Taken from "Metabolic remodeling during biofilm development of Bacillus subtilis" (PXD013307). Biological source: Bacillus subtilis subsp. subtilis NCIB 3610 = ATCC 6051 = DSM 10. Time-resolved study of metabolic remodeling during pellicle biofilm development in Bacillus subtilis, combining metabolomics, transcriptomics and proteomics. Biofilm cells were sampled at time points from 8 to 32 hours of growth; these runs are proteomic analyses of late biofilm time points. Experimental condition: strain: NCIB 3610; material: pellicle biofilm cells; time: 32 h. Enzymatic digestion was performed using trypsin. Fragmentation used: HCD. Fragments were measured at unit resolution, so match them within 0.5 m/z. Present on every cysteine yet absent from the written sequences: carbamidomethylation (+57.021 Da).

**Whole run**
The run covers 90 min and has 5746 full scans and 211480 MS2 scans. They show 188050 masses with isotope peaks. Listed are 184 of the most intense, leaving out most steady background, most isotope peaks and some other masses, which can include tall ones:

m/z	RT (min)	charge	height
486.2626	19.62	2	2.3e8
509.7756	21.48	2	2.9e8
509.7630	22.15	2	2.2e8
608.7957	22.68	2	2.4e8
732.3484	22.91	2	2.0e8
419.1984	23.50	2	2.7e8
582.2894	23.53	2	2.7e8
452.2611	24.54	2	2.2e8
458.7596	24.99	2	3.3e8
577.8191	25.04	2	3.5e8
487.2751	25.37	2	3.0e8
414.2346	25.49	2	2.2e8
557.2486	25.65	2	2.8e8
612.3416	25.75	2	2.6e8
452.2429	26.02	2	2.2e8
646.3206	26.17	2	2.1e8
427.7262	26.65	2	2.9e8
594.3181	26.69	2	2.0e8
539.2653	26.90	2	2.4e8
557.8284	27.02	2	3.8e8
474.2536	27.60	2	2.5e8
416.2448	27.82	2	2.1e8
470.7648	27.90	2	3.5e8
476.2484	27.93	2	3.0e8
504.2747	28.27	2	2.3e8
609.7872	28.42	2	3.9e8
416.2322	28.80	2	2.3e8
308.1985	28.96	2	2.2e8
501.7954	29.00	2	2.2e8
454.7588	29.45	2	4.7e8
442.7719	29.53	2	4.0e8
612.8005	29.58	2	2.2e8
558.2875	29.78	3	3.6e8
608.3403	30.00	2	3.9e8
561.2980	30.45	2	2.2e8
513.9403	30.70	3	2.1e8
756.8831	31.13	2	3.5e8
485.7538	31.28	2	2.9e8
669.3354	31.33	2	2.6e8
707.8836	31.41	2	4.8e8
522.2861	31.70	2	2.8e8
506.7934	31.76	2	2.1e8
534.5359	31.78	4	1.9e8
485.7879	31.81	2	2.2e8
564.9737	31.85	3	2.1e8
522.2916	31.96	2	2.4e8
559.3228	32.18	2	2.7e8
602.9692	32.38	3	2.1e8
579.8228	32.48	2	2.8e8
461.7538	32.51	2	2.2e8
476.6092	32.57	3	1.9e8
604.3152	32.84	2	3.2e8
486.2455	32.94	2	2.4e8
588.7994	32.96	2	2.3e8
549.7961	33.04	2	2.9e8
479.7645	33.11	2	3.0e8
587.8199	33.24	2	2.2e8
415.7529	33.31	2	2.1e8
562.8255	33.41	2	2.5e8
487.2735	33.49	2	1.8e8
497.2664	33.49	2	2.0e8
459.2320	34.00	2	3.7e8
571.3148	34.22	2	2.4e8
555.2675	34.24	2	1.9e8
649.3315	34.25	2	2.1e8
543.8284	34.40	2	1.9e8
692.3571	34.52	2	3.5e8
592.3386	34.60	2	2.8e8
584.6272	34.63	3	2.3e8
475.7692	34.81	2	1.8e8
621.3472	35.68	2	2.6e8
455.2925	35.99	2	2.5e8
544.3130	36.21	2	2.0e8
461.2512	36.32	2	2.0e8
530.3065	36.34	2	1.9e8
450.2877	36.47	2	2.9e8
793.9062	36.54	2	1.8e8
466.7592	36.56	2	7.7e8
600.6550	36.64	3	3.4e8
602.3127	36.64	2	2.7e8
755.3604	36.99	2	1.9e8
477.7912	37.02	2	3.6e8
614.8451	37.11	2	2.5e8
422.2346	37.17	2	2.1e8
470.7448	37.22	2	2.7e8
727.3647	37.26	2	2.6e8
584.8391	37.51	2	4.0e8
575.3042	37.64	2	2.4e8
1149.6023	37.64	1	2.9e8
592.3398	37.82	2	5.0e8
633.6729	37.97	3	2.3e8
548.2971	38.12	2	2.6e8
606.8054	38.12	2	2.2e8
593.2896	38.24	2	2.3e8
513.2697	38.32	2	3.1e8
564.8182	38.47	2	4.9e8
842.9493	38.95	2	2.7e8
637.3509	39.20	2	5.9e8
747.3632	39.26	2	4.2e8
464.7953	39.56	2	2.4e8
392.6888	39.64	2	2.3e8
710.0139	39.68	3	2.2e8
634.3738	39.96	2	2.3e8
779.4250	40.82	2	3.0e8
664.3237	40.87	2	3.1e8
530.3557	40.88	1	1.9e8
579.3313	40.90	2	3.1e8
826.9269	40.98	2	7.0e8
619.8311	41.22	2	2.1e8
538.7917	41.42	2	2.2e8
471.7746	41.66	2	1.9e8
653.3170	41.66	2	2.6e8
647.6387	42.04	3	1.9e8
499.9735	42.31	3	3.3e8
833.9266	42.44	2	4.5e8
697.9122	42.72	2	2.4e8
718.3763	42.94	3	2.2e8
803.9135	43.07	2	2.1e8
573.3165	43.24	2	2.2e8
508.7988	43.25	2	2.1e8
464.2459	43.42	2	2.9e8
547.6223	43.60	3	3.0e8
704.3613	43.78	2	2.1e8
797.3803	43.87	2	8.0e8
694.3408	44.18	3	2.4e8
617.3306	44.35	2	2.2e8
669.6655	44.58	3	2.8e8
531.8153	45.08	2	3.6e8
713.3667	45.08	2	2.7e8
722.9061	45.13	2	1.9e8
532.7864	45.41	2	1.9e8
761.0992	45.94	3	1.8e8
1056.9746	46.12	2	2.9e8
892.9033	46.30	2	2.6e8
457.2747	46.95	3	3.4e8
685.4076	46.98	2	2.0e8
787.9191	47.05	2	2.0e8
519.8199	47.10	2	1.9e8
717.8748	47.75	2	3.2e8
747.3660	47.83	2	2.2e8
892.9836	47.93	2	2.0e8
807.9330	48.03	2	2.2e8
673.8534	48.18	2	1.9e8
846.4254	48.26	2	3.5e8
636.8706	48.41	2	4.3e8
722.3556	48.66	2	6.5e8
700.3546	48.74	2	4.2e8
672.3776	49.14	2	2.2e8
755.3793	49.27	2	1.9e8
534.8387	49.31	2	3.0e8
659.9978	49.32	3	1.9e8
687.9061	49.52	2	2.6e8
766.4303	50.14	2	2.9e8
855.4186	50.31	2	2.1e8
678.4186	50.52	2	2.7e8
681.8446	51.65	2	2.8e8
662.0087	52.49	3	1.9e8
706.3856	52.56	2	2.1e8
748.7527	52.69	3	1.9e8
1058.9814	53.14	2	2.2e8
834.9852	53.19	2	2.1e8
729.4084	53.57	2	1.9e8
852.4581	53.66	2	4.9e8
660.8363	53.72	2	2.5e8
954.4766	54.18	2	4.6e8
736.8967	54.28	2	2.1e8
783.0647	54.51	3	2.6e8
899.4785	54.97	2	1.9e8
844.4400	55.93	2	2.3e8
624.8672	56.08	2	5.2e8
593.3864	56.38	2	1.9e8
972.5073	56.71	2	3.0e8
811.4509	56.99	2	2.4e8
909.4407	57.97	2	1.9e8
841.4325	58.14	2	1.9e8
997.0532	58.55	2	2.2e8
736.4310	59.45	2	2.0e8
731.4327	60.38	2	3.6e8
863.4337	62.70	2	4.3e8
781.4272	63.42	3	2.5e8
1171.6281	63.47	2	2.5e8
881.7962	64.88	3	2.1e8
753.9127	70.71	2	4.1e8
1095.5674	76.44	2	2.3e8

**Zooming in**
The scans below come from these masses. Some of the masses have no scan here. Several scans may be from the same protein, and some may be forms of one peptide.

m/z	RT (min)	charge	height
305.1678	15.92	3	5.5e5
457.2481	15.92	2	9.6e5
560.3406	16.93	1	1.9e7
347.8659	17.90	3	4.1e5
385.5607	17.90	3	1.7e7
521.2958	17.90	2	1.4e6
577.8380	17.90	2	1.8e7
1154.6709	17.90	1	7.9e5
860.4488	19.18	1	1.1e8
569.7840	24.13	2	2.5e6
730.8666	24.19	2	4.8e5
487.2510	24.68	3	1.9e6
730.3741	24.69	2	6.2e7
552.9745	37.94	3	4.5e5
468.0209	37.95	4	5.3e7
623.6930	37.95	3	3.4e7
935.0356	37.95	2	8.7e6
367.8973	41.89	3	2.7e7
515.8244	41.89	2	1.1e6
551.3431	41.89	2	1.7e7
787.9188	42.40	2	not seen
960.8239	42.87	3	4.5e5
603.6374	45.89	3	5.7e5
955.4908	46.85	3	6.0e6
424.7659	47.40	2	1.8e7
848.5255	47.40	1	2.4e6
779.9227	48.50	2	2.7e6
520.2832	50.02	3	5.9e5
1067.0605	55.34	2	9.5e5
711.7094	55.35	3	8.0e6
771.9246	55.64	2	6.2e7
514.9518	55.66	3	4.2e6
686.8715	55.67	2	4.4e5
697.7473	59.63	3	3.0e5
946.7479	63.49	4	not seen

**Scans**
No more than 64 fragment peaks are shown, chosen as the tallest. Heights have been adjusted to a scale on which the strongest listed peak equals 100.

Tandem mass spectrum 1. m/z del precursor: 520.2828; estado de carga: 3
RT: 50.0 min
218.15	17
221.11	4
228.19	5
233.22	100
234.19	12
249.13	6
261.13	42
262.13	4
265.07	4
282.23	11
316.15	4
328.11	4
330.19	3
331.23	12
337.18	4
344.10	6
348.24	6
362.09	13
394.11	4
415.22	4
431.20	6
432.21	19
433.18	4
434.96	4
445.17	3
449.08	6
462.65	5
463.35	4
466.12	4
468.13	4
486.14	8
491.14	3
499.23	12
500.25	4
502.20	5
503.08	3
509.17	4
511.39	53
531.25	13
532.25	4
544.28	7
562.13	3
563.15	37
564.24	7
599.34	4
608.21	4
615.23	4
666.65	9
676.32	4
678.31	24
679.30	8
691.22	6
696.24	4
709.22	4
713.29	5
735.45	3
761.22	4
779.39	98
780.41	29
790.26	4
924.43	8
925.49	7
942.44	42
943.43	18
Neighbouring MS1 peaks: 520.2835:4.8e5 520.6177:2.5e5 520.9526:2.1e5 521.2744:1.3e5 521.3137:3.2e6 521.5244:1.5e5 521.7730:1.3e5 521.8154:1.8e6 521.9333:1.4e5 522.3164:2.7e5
Candidate sequences:
#1 GLPVMSAINLPAM(ox)TK [more likely than not]
From: D-3-phosphoglycerate dehydrogenase (serA, P35136), if the peptide is right
Matched peaks: [(563.15, "y5"), (531.25, "y10^2"), (499.23, "b10^2"), (282.23, "y5^2"), (564.24, "y5 M+1"), (466.12, "y4"), (790.26, "y7"), (676.32, "y6")]

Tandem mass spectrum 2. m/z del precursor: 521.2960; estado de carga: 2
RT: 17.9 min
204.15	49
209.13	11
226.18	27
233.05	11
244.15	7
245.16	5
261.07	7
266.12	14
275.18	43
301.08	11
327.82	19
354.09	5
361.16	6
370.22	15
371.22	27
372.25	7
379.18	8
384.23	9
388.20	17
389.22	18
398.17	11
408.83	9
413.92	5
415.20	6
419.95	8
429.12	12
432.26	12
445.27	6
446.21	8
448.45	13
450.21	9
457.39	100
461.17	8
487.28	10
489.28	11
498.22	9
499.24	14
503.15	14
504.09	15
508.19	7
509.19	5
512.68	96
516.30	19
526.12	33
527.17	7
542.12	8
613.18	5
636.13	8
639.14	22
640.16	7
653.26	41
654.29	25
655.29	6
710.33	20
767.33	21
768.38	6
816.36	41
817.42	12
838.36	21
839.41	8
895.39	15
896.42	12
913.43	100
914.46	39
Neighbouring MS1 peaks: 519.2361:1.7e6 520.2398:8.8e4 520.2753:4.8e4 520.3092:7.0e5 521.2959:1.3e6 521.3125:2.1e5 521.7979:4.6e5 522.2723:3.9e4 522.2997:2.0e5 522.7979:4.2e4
Candidate sequences:
#1 KPYHQIAGK [almost certain]
From: D-3-phosphoglycerate dehydrogenase (serA, P35136)
Matched peaks: [(913.43, "y8"), (457.39, "y8^2"), (512.68, "p-H2O^2"), (204.15, "y2"), (275.18, "y3"), (653.26, "y6"), (816.36, "y7"), (914.46, "y8 M+1"), (526.12, "b4"), (226.18, "b2"), (371.22, "b3-H2O or y4-NH3"), (838.36, "b7"), (767.33, "b6"), (516.30, "y5"), (389.22, "b3"), (388.20, "y4"), (895.39, "b8"), (370.22, "y4-H2O"), (499.24, "y5-NH3"), (817.42, "y7 M+1"), (209.13, "b2-NH3"), (408.83, "y7^2"), (498.22, "a4 or y5-H2O"), (839.41, "b7 M+1"), (508.19, "b4-H2O"), (527.17, "b4 M+1"), (361.16, "a3"), (768.38, "b6 M+1")]

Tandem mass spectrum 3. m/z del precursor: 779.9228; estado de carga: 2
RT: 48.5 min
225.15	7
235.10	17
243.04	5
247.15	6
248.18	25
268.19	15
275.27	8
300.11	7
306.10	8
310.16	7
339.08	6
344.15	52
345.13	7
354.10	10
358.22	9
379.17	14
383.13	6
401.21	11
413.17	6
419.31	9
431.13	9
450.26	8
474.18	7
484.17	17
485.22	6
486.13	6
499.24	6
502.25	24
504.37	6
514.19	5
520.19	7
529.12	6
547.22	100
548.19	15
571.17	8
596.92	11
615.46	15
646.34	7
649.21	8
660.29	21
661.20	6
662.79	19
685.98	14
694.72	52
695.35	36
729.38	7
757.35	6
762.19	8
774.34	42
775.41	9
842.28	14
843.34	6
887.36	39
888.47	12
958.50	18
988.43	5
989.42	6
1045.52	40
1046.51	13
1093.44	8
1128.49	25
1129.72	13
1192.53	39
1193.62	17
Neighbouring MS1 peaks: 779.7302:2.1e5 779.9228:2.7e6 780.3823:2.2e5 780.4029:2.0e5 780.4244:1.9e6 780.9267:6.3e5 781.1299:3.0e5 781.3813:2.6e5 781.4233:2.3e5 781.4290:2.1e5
Candidate sequences:
#1 GLPVM(ox)SAINLPAMTK [almost certain]
From: D-3-phosphoglycerate dehydrogenase (serA, P35136)
Matched peaks: [(547.22, "y5"), (694.72, "y13^2"), (774.34, "y7"), (1045.52, "y10"), (1192.53, "y11"), (887.36, "y8"), (248.18, "y2"), (660.29, "y6"), (958.50, "y9"), (1193.62, "y11 M+1"), (268.19, "b3"), (548.19, "y5 M+1"), (379.17, "y3"), (685.98, "y13-H2O^2"), (1046.51, "y10 M+1"), (888.47, "y8 M+1"), (596.92, "y11^2"), (775.41, "y7 M+1"), (450.26, "y4"), (646.34, "y12^2"), (339.08, "a4"), (486.13, "a5"), (661.20, "y6 M+1"), (514.19, "b5")]

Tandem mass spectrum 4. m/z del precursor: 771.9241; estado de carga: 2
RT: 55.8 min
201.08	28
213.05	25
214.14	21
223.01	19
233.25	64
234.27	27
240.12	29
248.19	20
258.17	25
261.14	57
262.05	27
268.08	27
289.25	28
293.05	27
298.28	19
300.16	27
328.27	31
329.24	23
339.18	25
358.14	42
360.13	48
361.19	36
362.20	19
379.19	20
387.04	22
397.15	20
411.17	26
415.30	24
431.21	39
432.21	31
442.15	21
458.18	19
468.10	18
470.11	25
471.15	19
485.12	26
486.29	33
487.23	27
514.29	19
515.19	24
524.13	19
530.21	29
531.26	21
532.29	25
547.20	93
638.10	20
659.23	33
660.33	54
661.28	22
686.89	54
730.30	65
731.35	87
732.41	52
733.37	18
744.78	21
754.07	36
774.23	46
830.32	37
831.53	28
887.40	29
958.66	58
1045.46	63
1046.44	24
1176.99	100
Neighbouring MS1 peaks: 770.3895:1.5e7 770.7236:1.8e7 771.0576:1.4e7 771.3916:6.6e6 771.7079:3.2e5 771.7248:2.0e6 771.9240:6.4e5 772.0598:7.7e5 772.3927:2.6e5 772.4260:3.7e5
Against scan 3, the neutral mass is about 16.00 Da lighter. Recurring here: scan 3's y2, y3, y5, y6, y7, y8, y9 and y10. Shifted by that mass, divided by the ion's charge: that scan's y13^2 to 686.89.
Candidate sequences:
#1 GLPVMSAINLPAMTK [almost certain]
From: D-3-phosphoglycerate dehydrogenase (serA, P35136)
Matched peaks: [(547.20, "y5"), (1045.46, "y10"), (958.66, "y9"), (686.89, "y13^2"), (660.33, "y6"), (774.23, "y7"), (887.40, "y8"), (530.21, "y5-NH3"), (240.12, "a3"), (268.08, "b3"), (470.11, "a5"), (339.18, "a4"), (1046.44, "y10 M+1"), (661.28, "y6 M+1"), (248.19, "y2"), (379.19, "y3")]

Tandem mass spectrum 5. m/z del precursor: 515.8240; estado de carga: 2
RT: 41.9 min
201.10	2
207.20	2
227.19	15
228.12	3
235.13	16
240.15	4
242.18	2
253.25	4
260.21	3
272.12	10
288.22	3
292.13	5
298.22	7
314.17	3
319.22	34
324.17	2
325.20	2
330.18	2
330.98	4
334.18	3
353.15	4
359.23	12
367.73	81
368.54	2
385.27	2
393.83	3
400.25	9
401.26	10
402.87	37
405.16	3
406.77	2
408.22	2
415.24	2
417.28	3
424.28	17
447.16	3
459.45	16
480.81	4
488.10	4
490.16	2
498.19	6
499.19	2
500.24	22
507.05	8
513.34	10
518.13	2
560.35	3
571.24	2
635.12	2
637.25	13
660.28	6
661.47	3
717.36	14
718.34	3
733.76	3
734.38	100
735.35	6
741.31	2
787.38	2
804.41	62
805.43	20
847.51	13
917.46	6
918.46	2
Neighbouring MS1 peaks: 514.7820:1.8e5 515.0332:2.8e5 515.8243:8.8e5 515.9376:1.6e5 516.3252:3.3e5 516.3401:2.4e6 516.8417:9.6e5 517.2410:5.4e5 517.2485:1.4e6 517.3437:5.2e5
Candidate sequences:
#1 LLSGFLKPR [almost certain]
From: D-3-phosphoglycerate dehydrogenase (serA, P35136)
Matched peaks: [(804.41, "y7"), (402.87, "y7^2"), (500.24, "b5-H2O"), (805.43, "y7 M+1"), (459.45, "y8^2"), (227.19, "b2"), (717.36, "y6"), (359.23, "y6^2"), (513.34, "y4"), (272.12, "y2"), (400.25, "y3"), (507.05, "p-H2O^2"), (917.46, "y8"), (660.28, "y5"), (353.15, "b4-H2O"), (661.47, "y5 M+1"), (718.34, "y6 M+1"), (314.17, "b3"), (787.38, "y7-NH3"), (918.46, "y8 M+1")]

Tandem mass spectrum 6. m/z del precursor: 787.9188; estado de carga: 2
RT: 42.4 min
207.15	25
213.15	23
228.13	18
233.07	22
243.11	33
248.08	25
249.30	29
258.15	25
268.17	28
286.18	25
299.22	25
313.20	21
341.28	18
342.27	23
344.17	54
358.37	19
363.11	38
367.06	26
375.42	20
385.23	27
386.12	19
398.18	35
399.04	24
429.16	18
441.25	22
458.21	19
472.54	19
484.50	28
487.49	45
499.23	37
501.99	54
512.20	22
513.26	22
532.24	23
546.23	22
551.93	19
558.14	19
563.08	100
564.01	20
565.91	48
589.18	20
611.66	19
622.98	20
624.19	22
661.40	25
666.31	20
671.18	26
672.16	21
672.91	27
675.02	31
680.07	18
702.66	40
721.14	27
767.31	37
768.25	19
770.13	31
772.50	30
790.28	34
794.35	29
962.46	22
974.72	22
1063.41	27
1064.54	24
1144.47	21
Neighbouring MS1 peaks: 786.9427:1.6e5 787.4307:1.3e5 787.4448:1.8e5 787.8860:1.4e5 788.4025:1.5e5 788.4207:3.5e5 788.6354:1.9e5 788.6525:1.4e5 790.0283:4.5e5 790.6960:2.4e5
Relative to scan 3, the neutral mass is about 15.99 Da heavier. The peaks in common include that scan's b3 and y2. Shifted by that mass, divided by the ion's charge: that scan's y5 to 563.08, y7 to 790.28, y13^2 to 702.66.
Candidate sequences:
#1 GLPVM(ox)SAINLPAM(ox)TK [almost certain]
From: D-3-phosphoglycerate dehydrogenase (serA, P35136)
Matched peaks: [(563.08, "y5"), (487.49, "y9^2"), (702.66, "y13^2"), (767.31, "b8-H2O"), (790.28, "y7"), (268.17, "b3"), (367.06, "b4"), (248.08, "y2"), (546.23, "y5-NH3"), (564.01, "y5 M+1"), (768.25, "b8-H2O M+1")]

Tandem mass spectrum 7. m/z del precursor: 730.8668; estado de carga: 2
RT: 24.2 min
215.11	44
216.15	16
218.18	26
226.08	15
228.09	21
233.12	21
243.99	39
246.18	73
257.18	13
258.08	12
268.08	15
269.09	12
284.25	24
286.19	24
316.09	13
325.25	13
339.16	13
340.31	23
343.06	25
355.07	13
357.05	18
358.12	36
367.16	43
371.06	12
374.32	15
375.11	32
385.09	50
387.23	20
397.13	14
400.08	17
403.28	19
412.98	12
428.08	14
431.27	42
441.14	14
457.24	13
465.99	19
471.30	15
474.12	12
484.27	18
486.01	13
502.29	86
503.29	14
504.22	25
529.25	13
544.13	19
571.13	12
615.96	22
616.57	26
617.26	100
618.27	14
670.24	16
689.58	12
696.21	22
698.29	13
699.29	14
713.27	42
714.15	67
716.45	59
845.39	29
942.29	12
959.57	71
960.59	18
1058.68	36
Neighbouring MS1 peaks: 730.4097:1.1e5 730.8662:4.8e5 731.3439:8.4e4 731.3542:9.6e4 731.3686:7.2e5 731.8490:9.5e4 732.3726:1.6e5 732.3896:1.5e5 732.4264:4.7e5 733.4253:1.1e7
Candidate sequences:
#1 VDSTVNEVN(deam)AGGVAK [more likely than not]
From: D-3-phosphoglycerate dehydrogenase (serA, P35136), if the peptide is right
Matched peaks: [(617.26, "y7"), (502.29, "y6 or b5"), (959.57, "y10"), (716.45, "y8"), (385.09, "b4-H2O"), (215.11, "b2"), (431.27, "y5"), (1058.68, "y11"), (845.39, "y9"), (218.18, "y2"), (284.25, "b3-H2O"), (403.28, "b4"), (960.59, "y10 M+1"), (484.27, "b5-H2O or y6-H2O"), (374.32, "y4"), (618.27, "y7 M+1")]

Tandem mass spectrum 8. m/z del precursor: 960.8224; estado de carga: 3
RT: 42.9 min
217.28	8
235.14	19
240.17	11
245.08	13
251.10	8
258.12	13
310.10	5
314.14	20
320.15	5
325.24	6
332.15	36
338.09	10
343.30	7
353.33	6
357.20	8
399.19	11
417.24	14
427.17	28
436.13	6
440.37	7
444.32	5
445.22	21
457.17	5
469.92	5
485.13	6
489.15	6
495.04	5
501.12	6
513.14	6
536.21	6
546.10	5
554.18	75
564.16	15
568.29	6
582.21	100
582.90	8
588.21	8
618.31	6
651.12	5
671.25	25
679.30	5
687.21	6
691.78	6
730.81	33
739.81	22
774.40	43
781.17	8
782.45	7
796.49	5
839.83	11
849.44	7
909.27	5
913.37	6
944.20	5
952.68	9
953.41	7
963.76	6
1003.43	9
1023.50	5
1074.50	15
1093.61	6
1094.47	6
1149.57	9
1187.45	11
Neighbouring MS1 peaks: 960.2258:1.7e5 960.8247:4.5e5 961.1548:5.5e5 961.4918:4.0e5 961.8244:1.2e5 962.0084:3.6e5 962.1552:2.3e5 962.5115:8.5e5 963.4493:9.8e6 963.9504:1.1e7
Candidate sequences:
#1 IGSLVSQCM(ox)KEPVQDVAIQYEGTIAK [highly likely]
From: D-3-phosphoglycerate dehydrogenase (serA, P35136)
Matched peaks: [(314.14, "y3-NH3"), (245.08, "y5^2"), (258.12, "b3"), (240.17, "b3-H2O"), (781.17, "y7"), (1093.61, "y10"), (618.31, "y6")]

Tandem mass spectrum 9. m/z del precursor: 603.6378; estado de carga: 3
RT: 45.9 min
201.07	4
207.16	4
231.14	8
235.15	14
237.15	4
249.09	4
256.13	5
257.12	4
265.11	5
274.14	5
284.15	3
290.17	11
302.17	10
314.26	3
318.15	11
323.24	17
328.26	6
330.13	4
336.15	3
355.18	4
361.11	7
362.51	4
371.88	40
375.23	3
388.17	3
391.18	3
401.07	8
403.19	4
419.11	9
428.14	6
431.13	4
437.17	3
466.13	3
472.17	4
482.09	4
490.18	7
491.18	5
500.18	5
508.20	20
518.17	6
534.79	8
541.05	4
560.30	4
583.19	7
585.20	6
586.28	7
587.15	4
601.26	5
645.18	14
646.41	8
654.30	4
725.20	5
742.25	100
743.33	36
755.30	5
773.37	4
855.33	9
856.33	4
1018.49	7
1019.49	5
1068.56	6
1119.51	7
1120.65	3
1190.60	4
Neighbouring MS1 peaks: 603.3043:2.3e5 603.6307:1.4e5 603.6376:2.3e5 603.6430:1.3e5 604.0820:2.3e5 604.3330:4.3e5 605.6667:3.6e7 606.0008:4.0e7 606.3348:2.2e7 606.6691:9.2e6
Candidate sequences:
#1 STFT(-h2o)VTATYIPHFGER [more likely than not]
#2 ST(-h2o)FTVTATYIPHFGER [less likely]
#3 S(-h2o)TFTVTATYIPHFGER [less likely]
These differ only in where the modification sits.
From: D-3-phosphoglycerate dehydrogenase (serA, P35136)
Matched peaks for the first candidate: [(742.25, "y6"), (371.88, "y6^2"), (743.33, "y6 M+1"), (508.20, "y4"), (323.24, "y5^2"), (645.18, "y5"), (318.15, "b3-H2O"), (419.11, "b4"), (855.33, "y7"), (401.07, "b4-H2O"), (1018.49, "y8"), (361.11, "y3"), (1119.51, "y9"), (428.14, "y7^2"), (518.17, "b5"), (500.18, "b5-H2O"), (1019.49, "y8 M+1"), (601.26, "b6-H2O"), (1190.60, "y10"), (560.30, "y9^2"), (856.33, "y7 M+1"), (336.15, "b3"), (1120.65, "y9 M+1")]

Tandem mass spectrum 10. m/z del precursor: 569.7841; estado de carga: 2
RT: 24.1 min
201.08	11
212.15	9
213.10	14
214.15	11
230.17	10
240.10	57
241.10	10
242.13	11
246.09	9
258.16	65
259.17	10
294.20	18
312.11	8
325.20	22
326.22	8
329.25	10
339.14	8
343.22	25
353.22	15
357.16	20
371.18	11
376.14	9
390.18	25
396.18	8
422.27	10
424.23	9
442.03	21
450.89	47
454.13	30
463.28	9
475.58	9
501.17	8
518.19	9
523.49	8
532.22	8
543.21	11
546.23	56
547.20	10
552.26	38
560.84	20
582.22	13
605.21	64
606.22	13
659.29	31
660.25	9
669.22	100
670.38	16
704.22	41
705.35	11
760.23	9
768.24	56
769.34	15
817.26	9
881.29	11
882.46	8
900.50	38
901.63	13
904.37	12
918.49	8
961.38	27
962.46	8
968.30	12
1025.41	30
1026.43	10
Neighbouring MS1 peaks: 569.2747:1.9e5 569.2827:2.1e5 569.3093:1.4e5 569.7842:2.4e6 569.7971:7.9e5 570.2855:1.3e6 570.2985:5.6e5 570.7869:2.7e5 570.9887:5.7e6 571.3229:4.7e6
Candidate sequences:
#1 IGSLVSQCM(ox)K [almost certain]
From: D-3-phosphoglycerate dehydrogenase (serA, P35136)
Matched peaks: [(669.22, "y5"), (258.16, "b3"), (240.10, "b3-H2O"), (768.24, "y6"), (1025.41, "y9"), (454.13, "y3"), (343.22, "a4"), (560.84, "p-H2O^2"), (294.20, "y2"), (670.38, "y5 M+1"), (769.34, "y6 M+1"), (353.22, "b4-H2O"), (582.22, "y4"), (968.30, "y8"), (371.18, "b4"), (881.29, "y7"), (1026.43, "y9 M+1"), (230.17, "a3"), (882.46, "y7 M+1")]

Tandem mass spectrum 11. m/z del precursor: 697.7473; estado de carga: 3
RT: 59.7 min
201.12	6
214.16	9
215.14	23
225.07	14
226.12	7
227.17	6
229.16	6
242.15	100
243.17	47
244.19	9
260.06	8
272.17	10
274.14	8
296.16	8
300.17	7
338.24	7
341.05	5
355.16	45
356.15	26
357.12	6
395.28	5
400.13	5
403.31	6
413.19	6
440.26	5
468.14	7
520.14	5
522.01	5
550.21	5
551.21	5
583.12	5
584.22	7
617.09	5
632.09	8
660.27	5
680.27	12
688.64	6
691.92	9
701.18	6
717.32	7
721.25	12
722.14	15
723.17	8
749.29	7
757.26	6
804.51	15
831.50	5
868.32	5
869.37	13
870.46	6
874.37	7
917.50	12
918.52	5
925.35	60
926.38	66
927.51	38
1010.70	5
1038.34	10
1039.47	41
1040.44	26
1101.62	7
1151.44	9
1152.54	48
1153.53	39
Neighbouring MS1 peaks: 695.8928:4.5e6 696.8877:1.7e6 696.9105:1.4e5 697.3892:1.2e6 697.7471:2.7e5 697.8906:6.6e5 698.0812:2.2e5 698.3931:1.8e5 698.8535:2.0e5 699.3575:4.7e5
Relative to scan 5, this peptide measures about 1060.59 Da heavier. Recurring here: scan 5's y2, y6, y7 and y8.
Candidate sequences:
#1 LETSFITK(but)ALLSGFLKPR [highly likely]
From: D-3-phosphoglycerate dehydrogenase (serA, P35136)
Matched peaks: [(925.35, "y16^2"), (215.14, "a2"), (804.51, "y7"), (225.07, "b2-H2O"), (917.50, "y8"), (272.17, "y2"), (717.32, "y6"), (1101.62, "y10"), (701.18, "y12^2"), (413.19, "b4-H2O"), (918.52, "y8 M+1")]

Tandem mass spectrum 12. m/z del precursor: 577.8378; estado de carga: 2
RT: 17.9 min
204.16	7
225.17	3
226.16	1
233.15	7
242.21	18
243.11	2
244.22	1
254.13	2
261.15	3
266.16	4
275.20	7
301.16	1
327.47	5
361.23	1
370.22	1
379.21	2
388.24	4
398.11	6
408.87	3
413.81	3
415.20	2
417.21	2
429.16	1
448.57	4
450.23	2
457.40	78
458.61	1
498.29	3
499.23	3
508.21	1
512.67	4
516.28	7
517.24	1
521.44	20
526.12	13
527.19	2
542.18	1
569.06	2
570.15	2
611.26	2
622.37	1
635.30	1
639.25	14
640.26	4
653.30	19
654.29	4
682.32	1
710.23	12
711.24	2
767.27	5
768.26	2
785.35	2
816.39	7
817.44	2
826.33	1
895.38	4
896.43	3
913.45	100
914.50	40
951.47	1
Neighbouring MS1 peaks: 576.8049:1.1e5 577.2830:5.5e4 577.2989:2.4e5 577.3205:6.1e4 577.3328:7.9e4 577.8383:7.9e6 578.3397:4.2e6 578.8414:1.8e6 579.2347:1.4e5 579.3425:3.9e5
Relative to scan 2, the neutral mass is about 113.08 Da heavier. The two peak together, so the shorter may have broken off the longer in the ion source. Shared peaks include scan 2's y3, y4, y5, y6, y7, y7^2, y8 and y8^2. Moved by the same mass: scan 2's b4 to 639.25 (b5 here), b7 to 951.47 (b8 here).
Candidate sequences:
#1 IKPYHQIAGK [almost certain]
From: D-3-phosphoglycerate dehydrogenase (serA, P35136)
Matched peaks: [(913.45, "y8"), (457.40, "y8^2"), (914.50, "y8 M+1"), (521.44, "y9^2"), (653.30, "y6"), (242.21, "b2"), (639.25, "b5"), (204.16, "y2"), (816.39, "y7"), (275.20, "y3"), (516.28, "y5"), (767.27, "b6"), (654.29, "y6 M+1"), (388.24, "y4"), (640.26, "b5 M+1"), (225.17, "b2-NH3"), (499.23, "y5-NH3"), (408.87, "y7^2"), (498.29, "y5-H2O"), (817.44, "y7 M+1"), (768.26, "b6 M+1"), (951.47, "b8"), (517.24, "y5 M+1")]

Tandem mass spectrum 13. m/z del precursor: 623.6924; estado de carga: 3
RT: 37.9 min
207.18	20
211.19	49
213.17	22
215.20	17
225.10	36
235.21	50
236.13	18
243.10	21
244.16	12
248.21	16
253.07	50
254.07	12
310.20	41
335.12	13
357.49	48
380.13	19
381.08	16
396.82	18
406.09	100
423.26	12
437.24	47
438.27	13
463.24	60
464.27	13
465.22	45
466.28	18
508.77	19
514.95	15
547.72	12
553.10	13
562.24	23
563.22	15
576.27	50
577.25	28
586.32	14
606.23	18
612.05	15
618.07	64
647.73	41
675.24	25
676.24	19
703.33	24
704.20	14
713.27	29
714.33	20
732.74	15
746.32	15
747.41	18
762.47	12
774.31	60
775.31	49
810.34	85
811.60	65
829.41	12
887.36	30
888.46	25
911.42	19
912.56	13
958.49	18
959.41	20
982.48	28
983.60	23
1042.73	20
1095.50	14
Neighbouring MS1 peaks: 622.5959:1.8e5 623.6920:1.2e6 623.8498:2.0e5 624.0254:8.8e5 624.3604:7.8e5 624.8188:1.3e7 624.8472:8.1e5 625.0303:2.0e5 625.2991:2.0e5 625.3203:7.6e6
Candidate sequences:
#1 LVDHPLVIATPHLGASTK [almost certain]
From: D-3-phosphoglycerate dehydrogenase (serA, P35136)
Matched peaks: [(406.09, "y4"), (810.34, "y8"), (811.60, "b16^2"), (774.31, "b7"), (463.24, "y5"), (576.27, "y6"), (465.22, "b4"), (647.73, "b12^2"), (887.36, "b8"), (713.27, "y7"), (982.48, "y10"), (675.24, "b6"), (703.33, "y14^2"), (562.24, "b5"), (213.17, "b2"), (911.42, "y9"), (958.49, "b9"), (466.28, "b4 M+1"), (746.32, "a7"), (1095.50, "y11"), (464.27, "y5 M+1"), (912.56, "y9 M+1"), (335.12, "y3"), (762.47, "y15-H2O^2")]

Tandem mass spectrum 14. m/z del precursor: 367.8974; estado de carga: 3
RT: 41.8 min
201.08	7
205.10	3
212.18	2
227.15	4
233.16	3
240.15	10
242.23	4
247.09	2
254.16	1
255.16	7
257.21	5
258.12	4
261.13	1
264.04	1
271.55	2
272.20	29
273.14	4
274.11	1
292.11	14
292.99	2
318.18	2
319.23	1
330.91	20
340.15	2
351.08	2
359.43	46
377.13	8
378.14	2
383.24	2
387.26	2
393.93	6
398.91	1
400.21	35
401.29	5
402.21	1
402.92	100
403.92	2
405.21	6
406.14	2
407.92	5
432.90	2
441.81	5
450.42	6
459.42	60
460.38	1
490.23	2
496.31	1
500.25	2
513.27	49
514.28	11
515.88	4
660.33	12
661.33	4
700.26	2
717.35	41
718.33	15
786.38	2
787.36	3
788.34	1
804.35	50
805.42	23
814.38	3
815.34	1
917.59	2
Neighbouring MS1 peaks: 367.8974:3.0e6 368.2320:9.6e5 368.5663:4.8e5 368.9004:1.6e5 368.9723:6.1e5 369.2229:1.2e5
Relative to scan 5, the neutral mass is about 71.04 Da heavier. The two peak together, so the shorter may have broken off the longer in the ion source. The peaks in common include that scan's y3, y4, y5, y6, y6^2, y7, y7^2 and y8^2.
Candidate sequences:
#1 ALLSGFLKPR [almost certain]
From: D-3-phosphoglycerate dehydrogenase (serA, P35136)
Matched peaks: [(402.92, "y7^2"), (459.42, "y8^2"), (804.35, "y7"), (513.27, "y4"), (359.43, "y6^2"), (717.35, "y6"), (400.21, "y3"), (272.20, "y2"), (805.42, "y7 M+1"), (330.91, "y5^2"), (718.33, "y6 M+1"), (660.33, "y5"), (514.28, "y4 M+1"), (240.15, "y6^3"), (255.16, "y2-NH3"), (401.29, "y3 M+1"), (257.21, "y4^2"), (661.33, "y5 M+1"), (515.88, "y9^2"), (787.36, "y7-NH3"), (786.38, "y7-H2O"), (788.34, "y7-NH3 M+1")]

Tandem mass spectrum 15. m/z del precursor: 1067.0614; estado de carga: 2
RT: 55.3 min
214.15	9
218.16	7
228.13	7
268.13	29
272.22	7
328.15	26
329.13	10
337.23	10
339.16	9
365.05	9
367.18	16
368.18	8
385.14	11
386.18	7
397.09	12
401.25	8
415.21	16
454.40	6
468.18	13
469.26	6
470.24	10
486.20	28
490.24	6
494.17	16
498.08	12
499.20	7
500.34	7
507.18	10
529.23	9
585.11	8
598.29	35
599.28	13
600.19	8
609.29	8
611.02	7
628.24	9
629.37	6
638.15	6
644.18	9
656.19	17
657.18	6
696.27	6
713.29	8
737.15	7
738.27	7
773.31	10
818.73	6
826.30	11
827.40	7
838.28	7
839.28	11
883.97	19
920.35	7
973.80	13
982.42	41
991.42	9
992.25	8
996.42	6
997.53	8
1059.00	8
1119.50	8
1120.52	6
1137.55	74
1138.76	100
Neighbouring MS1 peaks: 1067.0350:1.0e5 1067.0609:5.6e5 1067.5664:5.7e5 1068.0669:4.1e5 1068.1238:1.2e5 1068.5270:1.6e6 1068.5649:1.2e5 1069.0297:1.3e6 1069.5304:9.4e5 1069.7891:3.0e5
Compared with scan 4, this peptide measures about 590.27 Da heavier. Shared peaks include that scan's b3. Shifted by that mass, divided by the ion's charge: that scan's y2 to 838.28 (y7 here), y5 to 1137.55 (y10 here), y13^2 to 982.42 (y18^2 here).
Candidate sequences:
#1 GLPVMSAINLPAMTKDEFAK [almost certain]
From: D-3-phosphoglycerate dehydrogenase (serA, P35136)
Matched peaks: [(1137.55, "y10"), (982.42, "y18^2"), (268.13, "b3"), (883.97, "y16^2"), (656.19, "b7"), (367.18, "b4"), (494.17, "y4"), (470.24, "a5"), (628.24, "a7"), (339.16, "a4"), (365.05, "y3"), (609.29, "y5"), (1119.50, "y10-H2O"), (218.16, "y2"), (838.28, "y7"), (996.42, "b10"), (657.18, "b7 M+1"), (638.15, "b7-H2O")]

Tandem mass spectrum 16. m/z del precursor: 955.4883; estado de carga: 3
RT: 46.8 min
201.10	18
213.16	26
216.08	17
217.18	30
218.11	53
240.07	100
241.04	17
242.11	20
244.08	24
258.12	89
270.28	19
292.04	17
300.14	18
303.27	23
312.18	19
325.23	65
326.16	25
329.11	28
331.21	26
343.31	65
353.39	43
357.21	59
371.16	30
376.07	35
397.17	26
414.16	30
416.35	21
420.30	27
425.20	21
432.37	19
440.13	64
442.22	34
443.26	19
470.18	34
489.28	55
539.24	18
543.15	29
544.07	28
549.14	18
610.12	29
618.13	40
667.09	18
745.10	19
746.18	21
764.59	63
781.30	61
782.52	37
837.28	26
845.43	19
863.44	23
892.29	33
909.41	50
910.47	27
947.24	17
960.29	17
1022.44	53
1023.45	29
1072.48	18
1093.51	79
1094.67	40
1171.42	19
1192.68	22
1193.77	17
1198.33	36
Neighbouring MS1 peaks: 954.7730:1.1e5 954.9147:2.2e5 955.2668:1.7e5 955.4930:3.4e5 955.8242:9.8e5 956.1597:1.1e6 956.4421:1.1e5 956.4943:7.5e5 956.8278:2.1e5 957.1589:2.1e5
Relative to scan 8, this peptide measures about 16.00 Da lighter. Shared peaks include that scan's b3, y6, y7 and y10.
Candidate sequences:
#1 IGSLVSQCMKEPVQDVAIQYEGTIAK [almost certain]
From: D-3-phosphoglycerate dehydrogenase (serA, P35136)
Matched peaks: [(240.07, "b3-H2O"), (258.12, "b3"), (1093.51, "y10"), (781.30, "y7"), (489.28, "y5"), (1022.44, "y9"), (218.11, "y2"), (909.41, "y8"), (1094.67, "y10 M+1"), (618.13, "y6"), (1198.33, "y21^2"), (470.18, "b5"), (371.16, "b4"), (1023.45, "y9 M+1"), (910.47, "y8 M+1"), (837.28, "b15^2"), (331.21, "y3"), (1192.68, "y11"), (845.43, "b8"), (201.10, "y2-NH3"), (539.24, "b6-H2O"), (1193.77, "y11 M+1")]

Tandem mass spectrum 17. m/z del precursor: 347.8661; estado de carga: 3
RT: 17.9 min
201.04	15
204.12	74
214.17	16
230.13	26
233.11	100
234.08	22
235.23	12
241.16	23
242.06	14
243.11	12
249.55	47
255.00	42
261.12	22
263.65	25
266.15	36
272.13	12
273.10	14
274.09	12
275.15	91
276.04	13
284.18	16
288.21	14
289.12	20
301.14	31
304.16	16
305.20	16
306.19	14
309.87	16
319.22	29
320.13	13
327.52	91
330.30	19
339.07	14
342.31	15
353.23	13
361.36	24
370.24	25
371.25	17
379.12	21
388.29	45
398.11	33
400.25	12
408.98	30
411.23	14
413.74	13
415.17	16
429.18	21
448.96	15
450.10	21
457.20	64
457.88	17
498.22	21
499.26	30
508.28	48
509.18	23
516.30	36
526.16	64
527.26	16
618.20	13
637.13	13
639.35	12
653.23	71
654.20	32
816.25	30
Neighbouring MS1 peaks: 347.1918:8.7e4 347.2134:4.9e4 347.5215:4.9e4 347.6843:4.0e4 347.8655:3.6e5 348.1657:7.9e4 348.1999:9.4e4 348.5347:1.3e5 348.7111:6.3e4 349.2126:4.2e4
Same neutral mass as scan 2, at another charge and at about the same time. Shared peaks include scan 2's y2, y3, y4, y5, y6, y7, y7^2 and y8^2.
Candidate sequences:
#1 KPYHQIAGK [almost certain]
From: D-3-phosphoglycerate dehydrogenase (serA, P35136)
Matched peaks: [(327.52, "b5^2 or y6^2"), (275.15, "y3"), (204.12, "y2"), (653.23, "y6"), (526.16, "b4"), (457.20, "y8^2"), (388.29, "y4"), (516.30, "y5"), (816.25, "y7"), (408.98, "y7^2"), (263.65, "b4^2"), (527.26, "b4 M+1")]

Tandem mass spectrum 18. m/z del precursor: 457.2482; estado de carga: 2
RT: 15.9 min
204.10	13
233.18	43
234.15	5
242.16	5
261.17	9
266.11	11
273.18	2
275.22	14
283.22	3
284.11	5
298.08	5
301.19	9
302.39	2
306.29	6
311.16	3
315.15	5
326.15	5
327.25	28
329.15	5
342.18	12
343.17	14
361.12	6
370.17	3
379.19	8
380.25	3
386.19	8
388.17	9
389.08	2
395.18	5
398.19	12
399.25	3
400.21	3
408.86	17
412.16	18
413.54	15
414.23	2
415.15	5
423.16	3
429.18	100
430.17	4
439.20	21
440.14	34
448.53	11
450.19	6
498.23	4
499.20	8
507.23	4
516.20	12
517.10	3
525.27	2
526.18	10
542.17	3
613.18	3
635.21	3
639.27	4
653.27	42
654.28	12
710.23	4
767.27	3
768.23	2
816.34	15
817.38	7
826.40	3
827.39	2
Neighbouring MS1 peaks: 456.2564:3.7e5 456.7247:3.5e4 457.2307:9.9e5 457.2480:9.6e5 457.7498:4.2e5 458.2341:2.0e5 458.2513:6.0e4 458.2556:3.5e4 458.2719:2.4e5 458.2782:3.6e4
Relative to scan 17, this peptide measures about 128.09 Da lighter. Shared peaks include scan 17's y2, y3, y4, y5, y6, y7 and y7^2. Moved by the same mass: scan 17's b4 to 398.19 (b3 here).
Candidate sequences:
#1 PYHQIAGK [almost certain]
From: D-3-phosphoglycerate dehydrogenase (serA, P35136)
Matched peaks: [(233.18, "a2"), (653.27, "y6"), (327.25, "y6^2"), (408.86, "y7^2"), (816.34, "y7"), (275.22, "y3"), (204.10, "y2"), (398.19, "b3"), (516.20, "y5"), (654.28, "y6 M+1"), (448.53, "p-H2O^2"), (526.18, "b4"), (388.17, "y4"), (261.17, "b2"), (499.20, "y5-NH3"), (817.38, "y7 M+1"), (639.27, "b5"), (710.23, "b6"), (399.25, "b3 M+1"), (767.27, "b7"), (517.10, "y5 M+1"), (389.08, "y4 M+1")]

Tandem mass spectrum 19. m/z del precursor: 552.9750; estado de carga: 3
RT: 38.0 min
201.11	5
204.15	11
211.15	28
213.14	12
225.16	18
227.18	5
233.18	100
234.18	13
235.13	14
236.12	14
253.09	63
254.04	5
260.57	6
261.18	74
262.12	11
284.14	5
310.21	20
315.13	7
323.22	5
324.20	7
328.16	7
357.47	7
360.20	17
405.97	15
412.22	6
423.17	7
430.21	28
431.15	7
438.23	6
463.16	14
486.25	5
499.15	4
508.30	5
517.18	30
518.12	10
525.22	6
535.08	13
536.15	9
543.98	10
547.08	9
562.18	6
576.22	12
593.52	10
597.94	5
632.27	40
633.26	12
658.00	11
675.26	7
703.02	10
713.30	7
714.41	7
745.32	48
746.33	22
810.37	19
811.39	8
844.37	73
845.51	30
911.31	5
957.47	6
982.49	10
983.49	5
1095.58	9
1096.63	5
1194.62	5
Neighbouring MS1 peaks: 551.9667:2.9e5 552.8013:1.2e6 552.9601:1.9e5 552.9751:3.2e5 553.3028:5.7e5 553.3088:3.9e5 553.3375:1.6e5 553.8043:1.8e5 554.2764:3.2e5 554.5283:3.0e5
Against scan 13, the neutral mass is about 212.15 Da lighter. The two peak together, so the shorter may have broken off the longer in the ion source. The peaks in common include scan 13's y6, y7, y8, y9, y10, y11 and y14^2. Shifted by that mass: that scan's b4 to 253.09 (b2 here), b7 to 562.18 (b5 here), b8 to 675.26 (b6 here).
Candidate sequences:
#1 DHPLVIATPHLGASTK [almost certain]
From: D-3-phosphoglycerate dehydrogenase (serA, P35136)
Matched peaks: [(253.09, "b2"), (810.37, "y8"), (405.97, "y8^2 or y4"), (463.16, "y5 or b4"), (576.22, "y6"), (703.02, "y14^2"), (982.49, "y10"), (1095.58, "y11"), (547.08, "p-H2O^3"), (811.39, "y8 M+1"), (713.30, "y7"), (675.26, "b6"), (562.18, "b5"), (983.49, "y10 M+1"), (911.31, "y9"), (1096.63, "y11 M+1")]

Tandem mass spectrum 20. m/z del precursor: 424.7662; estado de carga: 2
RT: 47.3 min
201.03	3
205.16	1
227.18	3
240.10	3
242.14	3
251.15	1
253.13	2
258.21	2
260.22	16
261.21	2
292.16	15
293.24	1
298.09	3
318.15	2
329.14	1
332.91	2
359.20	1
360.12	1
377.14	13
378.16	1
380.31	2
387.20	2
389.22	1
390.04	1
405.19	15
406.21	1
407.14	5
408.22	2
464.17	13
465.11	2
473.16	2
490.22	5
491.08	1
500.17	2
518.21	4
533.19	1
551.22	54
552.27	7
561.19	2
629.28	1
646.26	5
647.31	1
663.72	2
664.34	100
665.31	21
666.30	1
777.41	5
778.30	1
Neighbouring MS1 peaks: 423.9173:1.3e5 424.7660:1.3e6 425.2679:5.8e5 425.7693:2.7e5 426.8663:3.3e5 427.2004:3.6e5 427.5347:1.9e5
Compared with scan 14, this peptide measures about 253.15 Da lighter. Moved by the same mass: that scan's y4 to 260.22 (y2 here), y5 to 407.14 (y3 here), y6 to 464.17 (y4 here), y7 to 551.22 (y5 here).
Candidate sequences:
#1 ALLSGFLK [almost certain]
From: D-3-phosphoglycerate dehydrogenase (serA, P35136)
Matched peaks: [(664.34, "y6"), (551.22, "y5"), (665.31, "y6 M+1"), (260.22, "y2"), (464.17, "y4"), (552.27, "y5 M+1"), (777.41, "y7"), (407.14, "y3"), (646.26, "y6-H2O"), (242.14, "y2-H2O"), (298.09, "b3"), (465.11, "y4 M+1"), (778.30, "y7 M+1")]

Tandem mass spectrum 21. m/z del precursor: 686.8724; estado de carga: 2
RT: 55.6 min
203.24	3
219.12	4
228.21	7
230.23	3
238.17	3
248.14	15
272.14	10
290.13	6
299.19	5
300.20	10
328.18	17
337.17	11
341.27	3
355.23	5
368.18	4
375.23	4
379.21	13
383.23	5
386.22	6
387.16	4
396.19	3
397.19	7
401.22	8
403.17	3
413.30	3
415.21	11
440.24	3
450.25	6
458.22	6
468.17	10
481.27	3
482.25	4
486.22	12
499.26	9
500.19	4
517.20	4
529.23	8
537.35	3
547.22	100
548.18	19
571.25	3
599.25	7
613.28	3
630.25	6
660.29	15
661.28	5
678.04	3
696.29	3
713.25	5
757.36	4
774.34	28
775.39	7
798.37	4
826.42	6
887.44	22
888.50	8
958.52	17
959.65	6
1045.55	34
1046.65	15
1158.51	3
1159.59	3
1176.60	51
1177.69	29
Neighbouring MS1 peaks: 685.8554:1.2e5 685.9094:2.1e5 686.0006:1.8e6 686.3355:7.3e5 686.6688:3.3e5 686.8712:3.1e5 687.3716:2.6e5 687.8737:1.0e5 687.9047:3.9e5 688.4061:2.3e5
Against scan 4, this peptide measures about 170.10 Da lighter. The two peak together, so the shorter may have broken off the longer in the ion source. Recurring here: scan 4's y2, y3, y5, y6, y7, y8, y9 and y10.
Candidate sequences:
#1 PVMSAINLPAMTK [almost certain]
From: D-3-phosphoglycerate dehydrogenase (serA, P35136)
Matched peaks: [(547.22, "y5"), (1176.60, "y11"), (1045.55, "y10"), (1177.69, "y11 M+1"), (774.34, "y7"), (887.44, "y8"), (548.18, "y5 M+1"), (328.18, "b3"), (958.52, "y9"), (660.29, "y6"), (248.14, "y2"), (1046.65, "y10 M+1"), (379.21, "y3"), (486.22, "b5"), (415.21, "b4"), (300.20, "a3"), (468.17, "b5-H2O"), (529.23, "y5-H2O"), (888.50, "y8 M+1"), (397.19, "b4-H2O"), (775.39, "y7 M+1"), (599.25, "b6"), (826.42, "b8"), (959.65, "y9 M+1"), (458.22, "a5"), (450.25, "y4"), (713.25, "b7"), (661.28, "y6 M+1"), (757.36, "y7-NH3"), (1159.59, "y11-NH3"), (696.29, "b7-NH3"), (1158.51, "y11-H2O")]

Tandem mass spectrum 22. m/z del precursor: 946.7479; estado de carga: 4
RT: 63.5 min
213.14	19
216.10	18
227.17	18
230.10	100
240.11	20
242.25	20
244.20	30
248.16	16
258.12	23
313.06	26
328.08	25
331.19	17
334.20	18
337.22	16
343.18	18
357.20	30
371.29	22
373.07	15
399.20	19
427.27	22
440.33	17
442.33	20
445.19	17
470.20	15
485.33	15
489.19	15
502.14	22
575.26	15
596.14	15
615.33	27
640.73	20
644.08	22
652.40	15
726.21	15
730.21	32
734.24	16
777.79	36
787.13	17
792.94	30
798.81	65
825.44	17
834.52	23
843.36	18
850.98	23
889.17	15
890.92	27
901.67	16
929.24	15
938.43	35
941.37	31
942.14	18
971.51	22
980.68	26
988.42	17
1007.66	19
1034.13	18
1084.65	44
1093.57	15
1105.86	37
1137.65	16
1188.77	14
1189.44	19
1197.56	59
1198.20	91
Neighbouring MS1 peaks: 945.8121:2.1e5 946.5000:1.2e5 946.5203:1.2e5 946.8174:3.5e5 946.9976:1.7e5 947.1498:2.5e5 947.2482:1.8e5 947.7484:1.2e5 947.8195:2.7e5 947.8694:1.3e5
Against scan 16, this peptide measures about 919.52 Da heavier. Shared peaks include that scan's b3, b4 and b5. Moved by the same mass: scan 16's y2 to 1137.65 (y10 here).
Candidate sequences:
#1 IGSLVSQCMKEPVQDVAIQYEGTIAKLETSFITK [highly likely]
From: D-3-phosphoglycerate dehydrogenase (serA, P35136)
Matched peaks: [(230.10, "a3"), (1105.86, "y29^3"), (938.43, "y8"), (980.68, "y26^3"), (258.12, "b3"), (971.51, "y17^2"), (371.29, "b4"), (240.11, "b3-H2O"), (442.33, "a5"), (825.44, "y7"), (1137.65, "y10"), (248.16, "y2"), (470.20, "b5"), (1188.77, "b21^2")]

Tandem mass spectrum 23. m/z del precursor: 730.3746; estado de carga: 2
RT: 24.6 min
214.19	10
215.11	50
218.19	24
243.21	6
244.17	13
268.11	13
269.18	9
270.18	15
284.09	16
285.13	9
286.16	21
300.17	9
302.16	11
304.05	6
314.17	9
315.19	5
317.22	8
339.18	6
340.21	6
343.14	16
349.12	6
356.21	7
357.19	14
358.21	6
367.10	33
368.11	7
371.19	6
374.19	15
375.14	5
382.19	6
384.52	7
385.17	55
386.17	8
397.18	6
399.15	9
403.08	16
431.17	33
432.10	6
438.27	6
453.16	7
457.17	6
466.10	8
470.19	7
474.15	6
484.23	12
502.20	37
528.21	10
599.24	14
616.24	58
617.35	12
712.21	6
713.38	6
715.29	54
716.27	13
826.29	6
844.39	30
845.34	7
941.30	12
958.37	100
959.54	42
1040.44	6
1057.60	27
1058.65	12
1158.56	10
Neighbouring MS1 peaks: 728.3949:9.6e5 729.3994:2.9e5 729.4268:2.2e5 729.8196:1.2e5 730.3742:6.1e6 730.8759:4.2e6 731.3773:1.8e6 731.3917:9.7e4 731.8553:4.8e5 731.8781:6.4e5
Candidate sequences:
#1 VDSTVNEVNAGGVAK [almost certain]
From: D-3-phosphoglycerate dehydrogenase (serA, P35136)
Matched peaks: [(958.37, "y10 or b9"), (616.24, "y7 or b6"), (385.17, "b4-H2O"), (715.29, "y8"), (215.11, "b2"), (502.20, "y6 or b5"), (431.17, "y5"), (844.39, "y9"), (1057.60, "y11"), (218.19, "y2"), (403.08, "b4"), (284.09, "b3-H2O"), (374.19, "y4"), (599.24, "b6-NH3"), (357.19, "y4-NH3"), (716.27, "y8 M+1"), (1058.65, "y11 M+1"), (484.23, "y6-H2O or b5-H2O"), (302.16, "b3"), (1158.56, "y12"), (300.17, "y3-NH3"), (386.17, "b4-H2O M+1"), (317.22, "y3"), (356.21, "y4-H2O"), (845.34, "y9 M+1"), (1040.44, "y11-NH3"), (432.10, "y5 M+1"), (474.15, "a5")]

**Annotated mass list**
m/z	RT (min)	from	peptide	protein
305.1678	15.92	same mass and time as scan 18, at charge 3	PYHQIAGK	serA
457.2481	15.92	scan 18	PYHQIAGK	serA
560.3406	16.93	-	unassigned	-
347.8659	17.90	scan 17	KPYHQIAGK	serA
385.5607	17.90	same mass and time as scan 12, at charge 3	IKPYHQIAGK	serA
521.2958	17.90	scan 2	KPYHQIAGK	serA
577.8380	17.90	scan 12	IKPYHQIAGK	serA
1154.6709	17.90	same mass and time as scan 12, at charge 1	IKPYHQIAGK	serA
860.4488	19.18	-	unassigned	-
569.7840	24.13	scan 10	IGSLVSQCM(ox)K	serA
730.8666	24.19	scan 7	VDSTVNEVN(deam)AGGVAK (uncertain)	serA, if the peptide is right
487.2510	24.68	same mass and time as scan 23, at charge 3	VDSTVNEVNAGGVAK	serA
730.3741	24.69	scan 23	VDSTVNEVNAGGVAK	serA
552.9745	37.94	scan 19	DHPLVIATPHLGASTK	serA
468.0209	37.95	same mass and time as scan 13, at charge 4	LVDHPLVIATPHLGASTK	serA
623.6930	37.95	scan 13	LVDHPLVIATPHLGASTK	serA
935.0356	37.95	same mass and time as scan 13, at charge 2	LVDHPLVIATPHLGASTK	serA
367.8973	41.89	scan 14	ALLSGFLKPR	serA
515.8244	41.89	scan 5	LLSGFLKPR	serA
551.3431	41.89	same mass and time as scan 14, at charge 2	ALLSGFLKPR	serA
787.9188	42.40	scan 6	GLPVM(ox)SAINLPAM(ox)TK	serA
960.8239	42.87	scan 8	IGSLVSQCM(ox)KEPVQDVAIQYEGTIAK	serA
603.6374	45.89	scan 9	STFT(-h2o)VTATYIPHFGER (site uncertain)	serA
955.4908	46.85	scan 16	IGSLVSQCMKEPVQDVAIQYEGTIAK	serA
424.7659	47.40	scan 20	ALLSGFLK	serA
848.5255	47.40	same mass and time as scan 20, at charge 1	ALLSGFLK	serA
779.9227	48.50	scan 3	GLPVM(ox)SAINLPAMTK	serA
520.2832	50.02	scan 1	GLPVMSAINLPAM(ox)TK (uncertain)	serA, if the peptide is right
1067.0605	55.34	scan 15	GLPVMSAINLPAMTKDEFAK	serA
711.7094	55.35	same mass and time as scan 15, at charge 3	GLPVMSAINLPAMTKDEFAK	serA
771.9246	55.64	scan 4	GLPVMSAINLPAMTK	serA
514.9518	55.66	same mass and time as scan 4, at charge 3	GLPVMSAINLPAMTK	serA
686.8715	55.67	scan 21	PVMSAINLPAMTK	serA
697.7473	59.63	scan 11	LETSFITK(but)ALLSGFLKPR	serA
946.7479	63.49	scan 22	IGSLVSQCMKEPVQDVAIQYEGTIAKLETSFITK	serA

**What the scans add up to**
- Scans 2, 3, 4, 5, 6, 8, 9, 10, 11, 12, 13, 14, 15, 16, 17, 18, 19, 20, 21, 22 and 23: 17 peptides of D-3-phosphoglycerate dehydrogenase (serA, P35136). These scans cover residues 265-282, 302-390 and 420-435 of its 525 residues. Scans 1 and 7 may belong here too.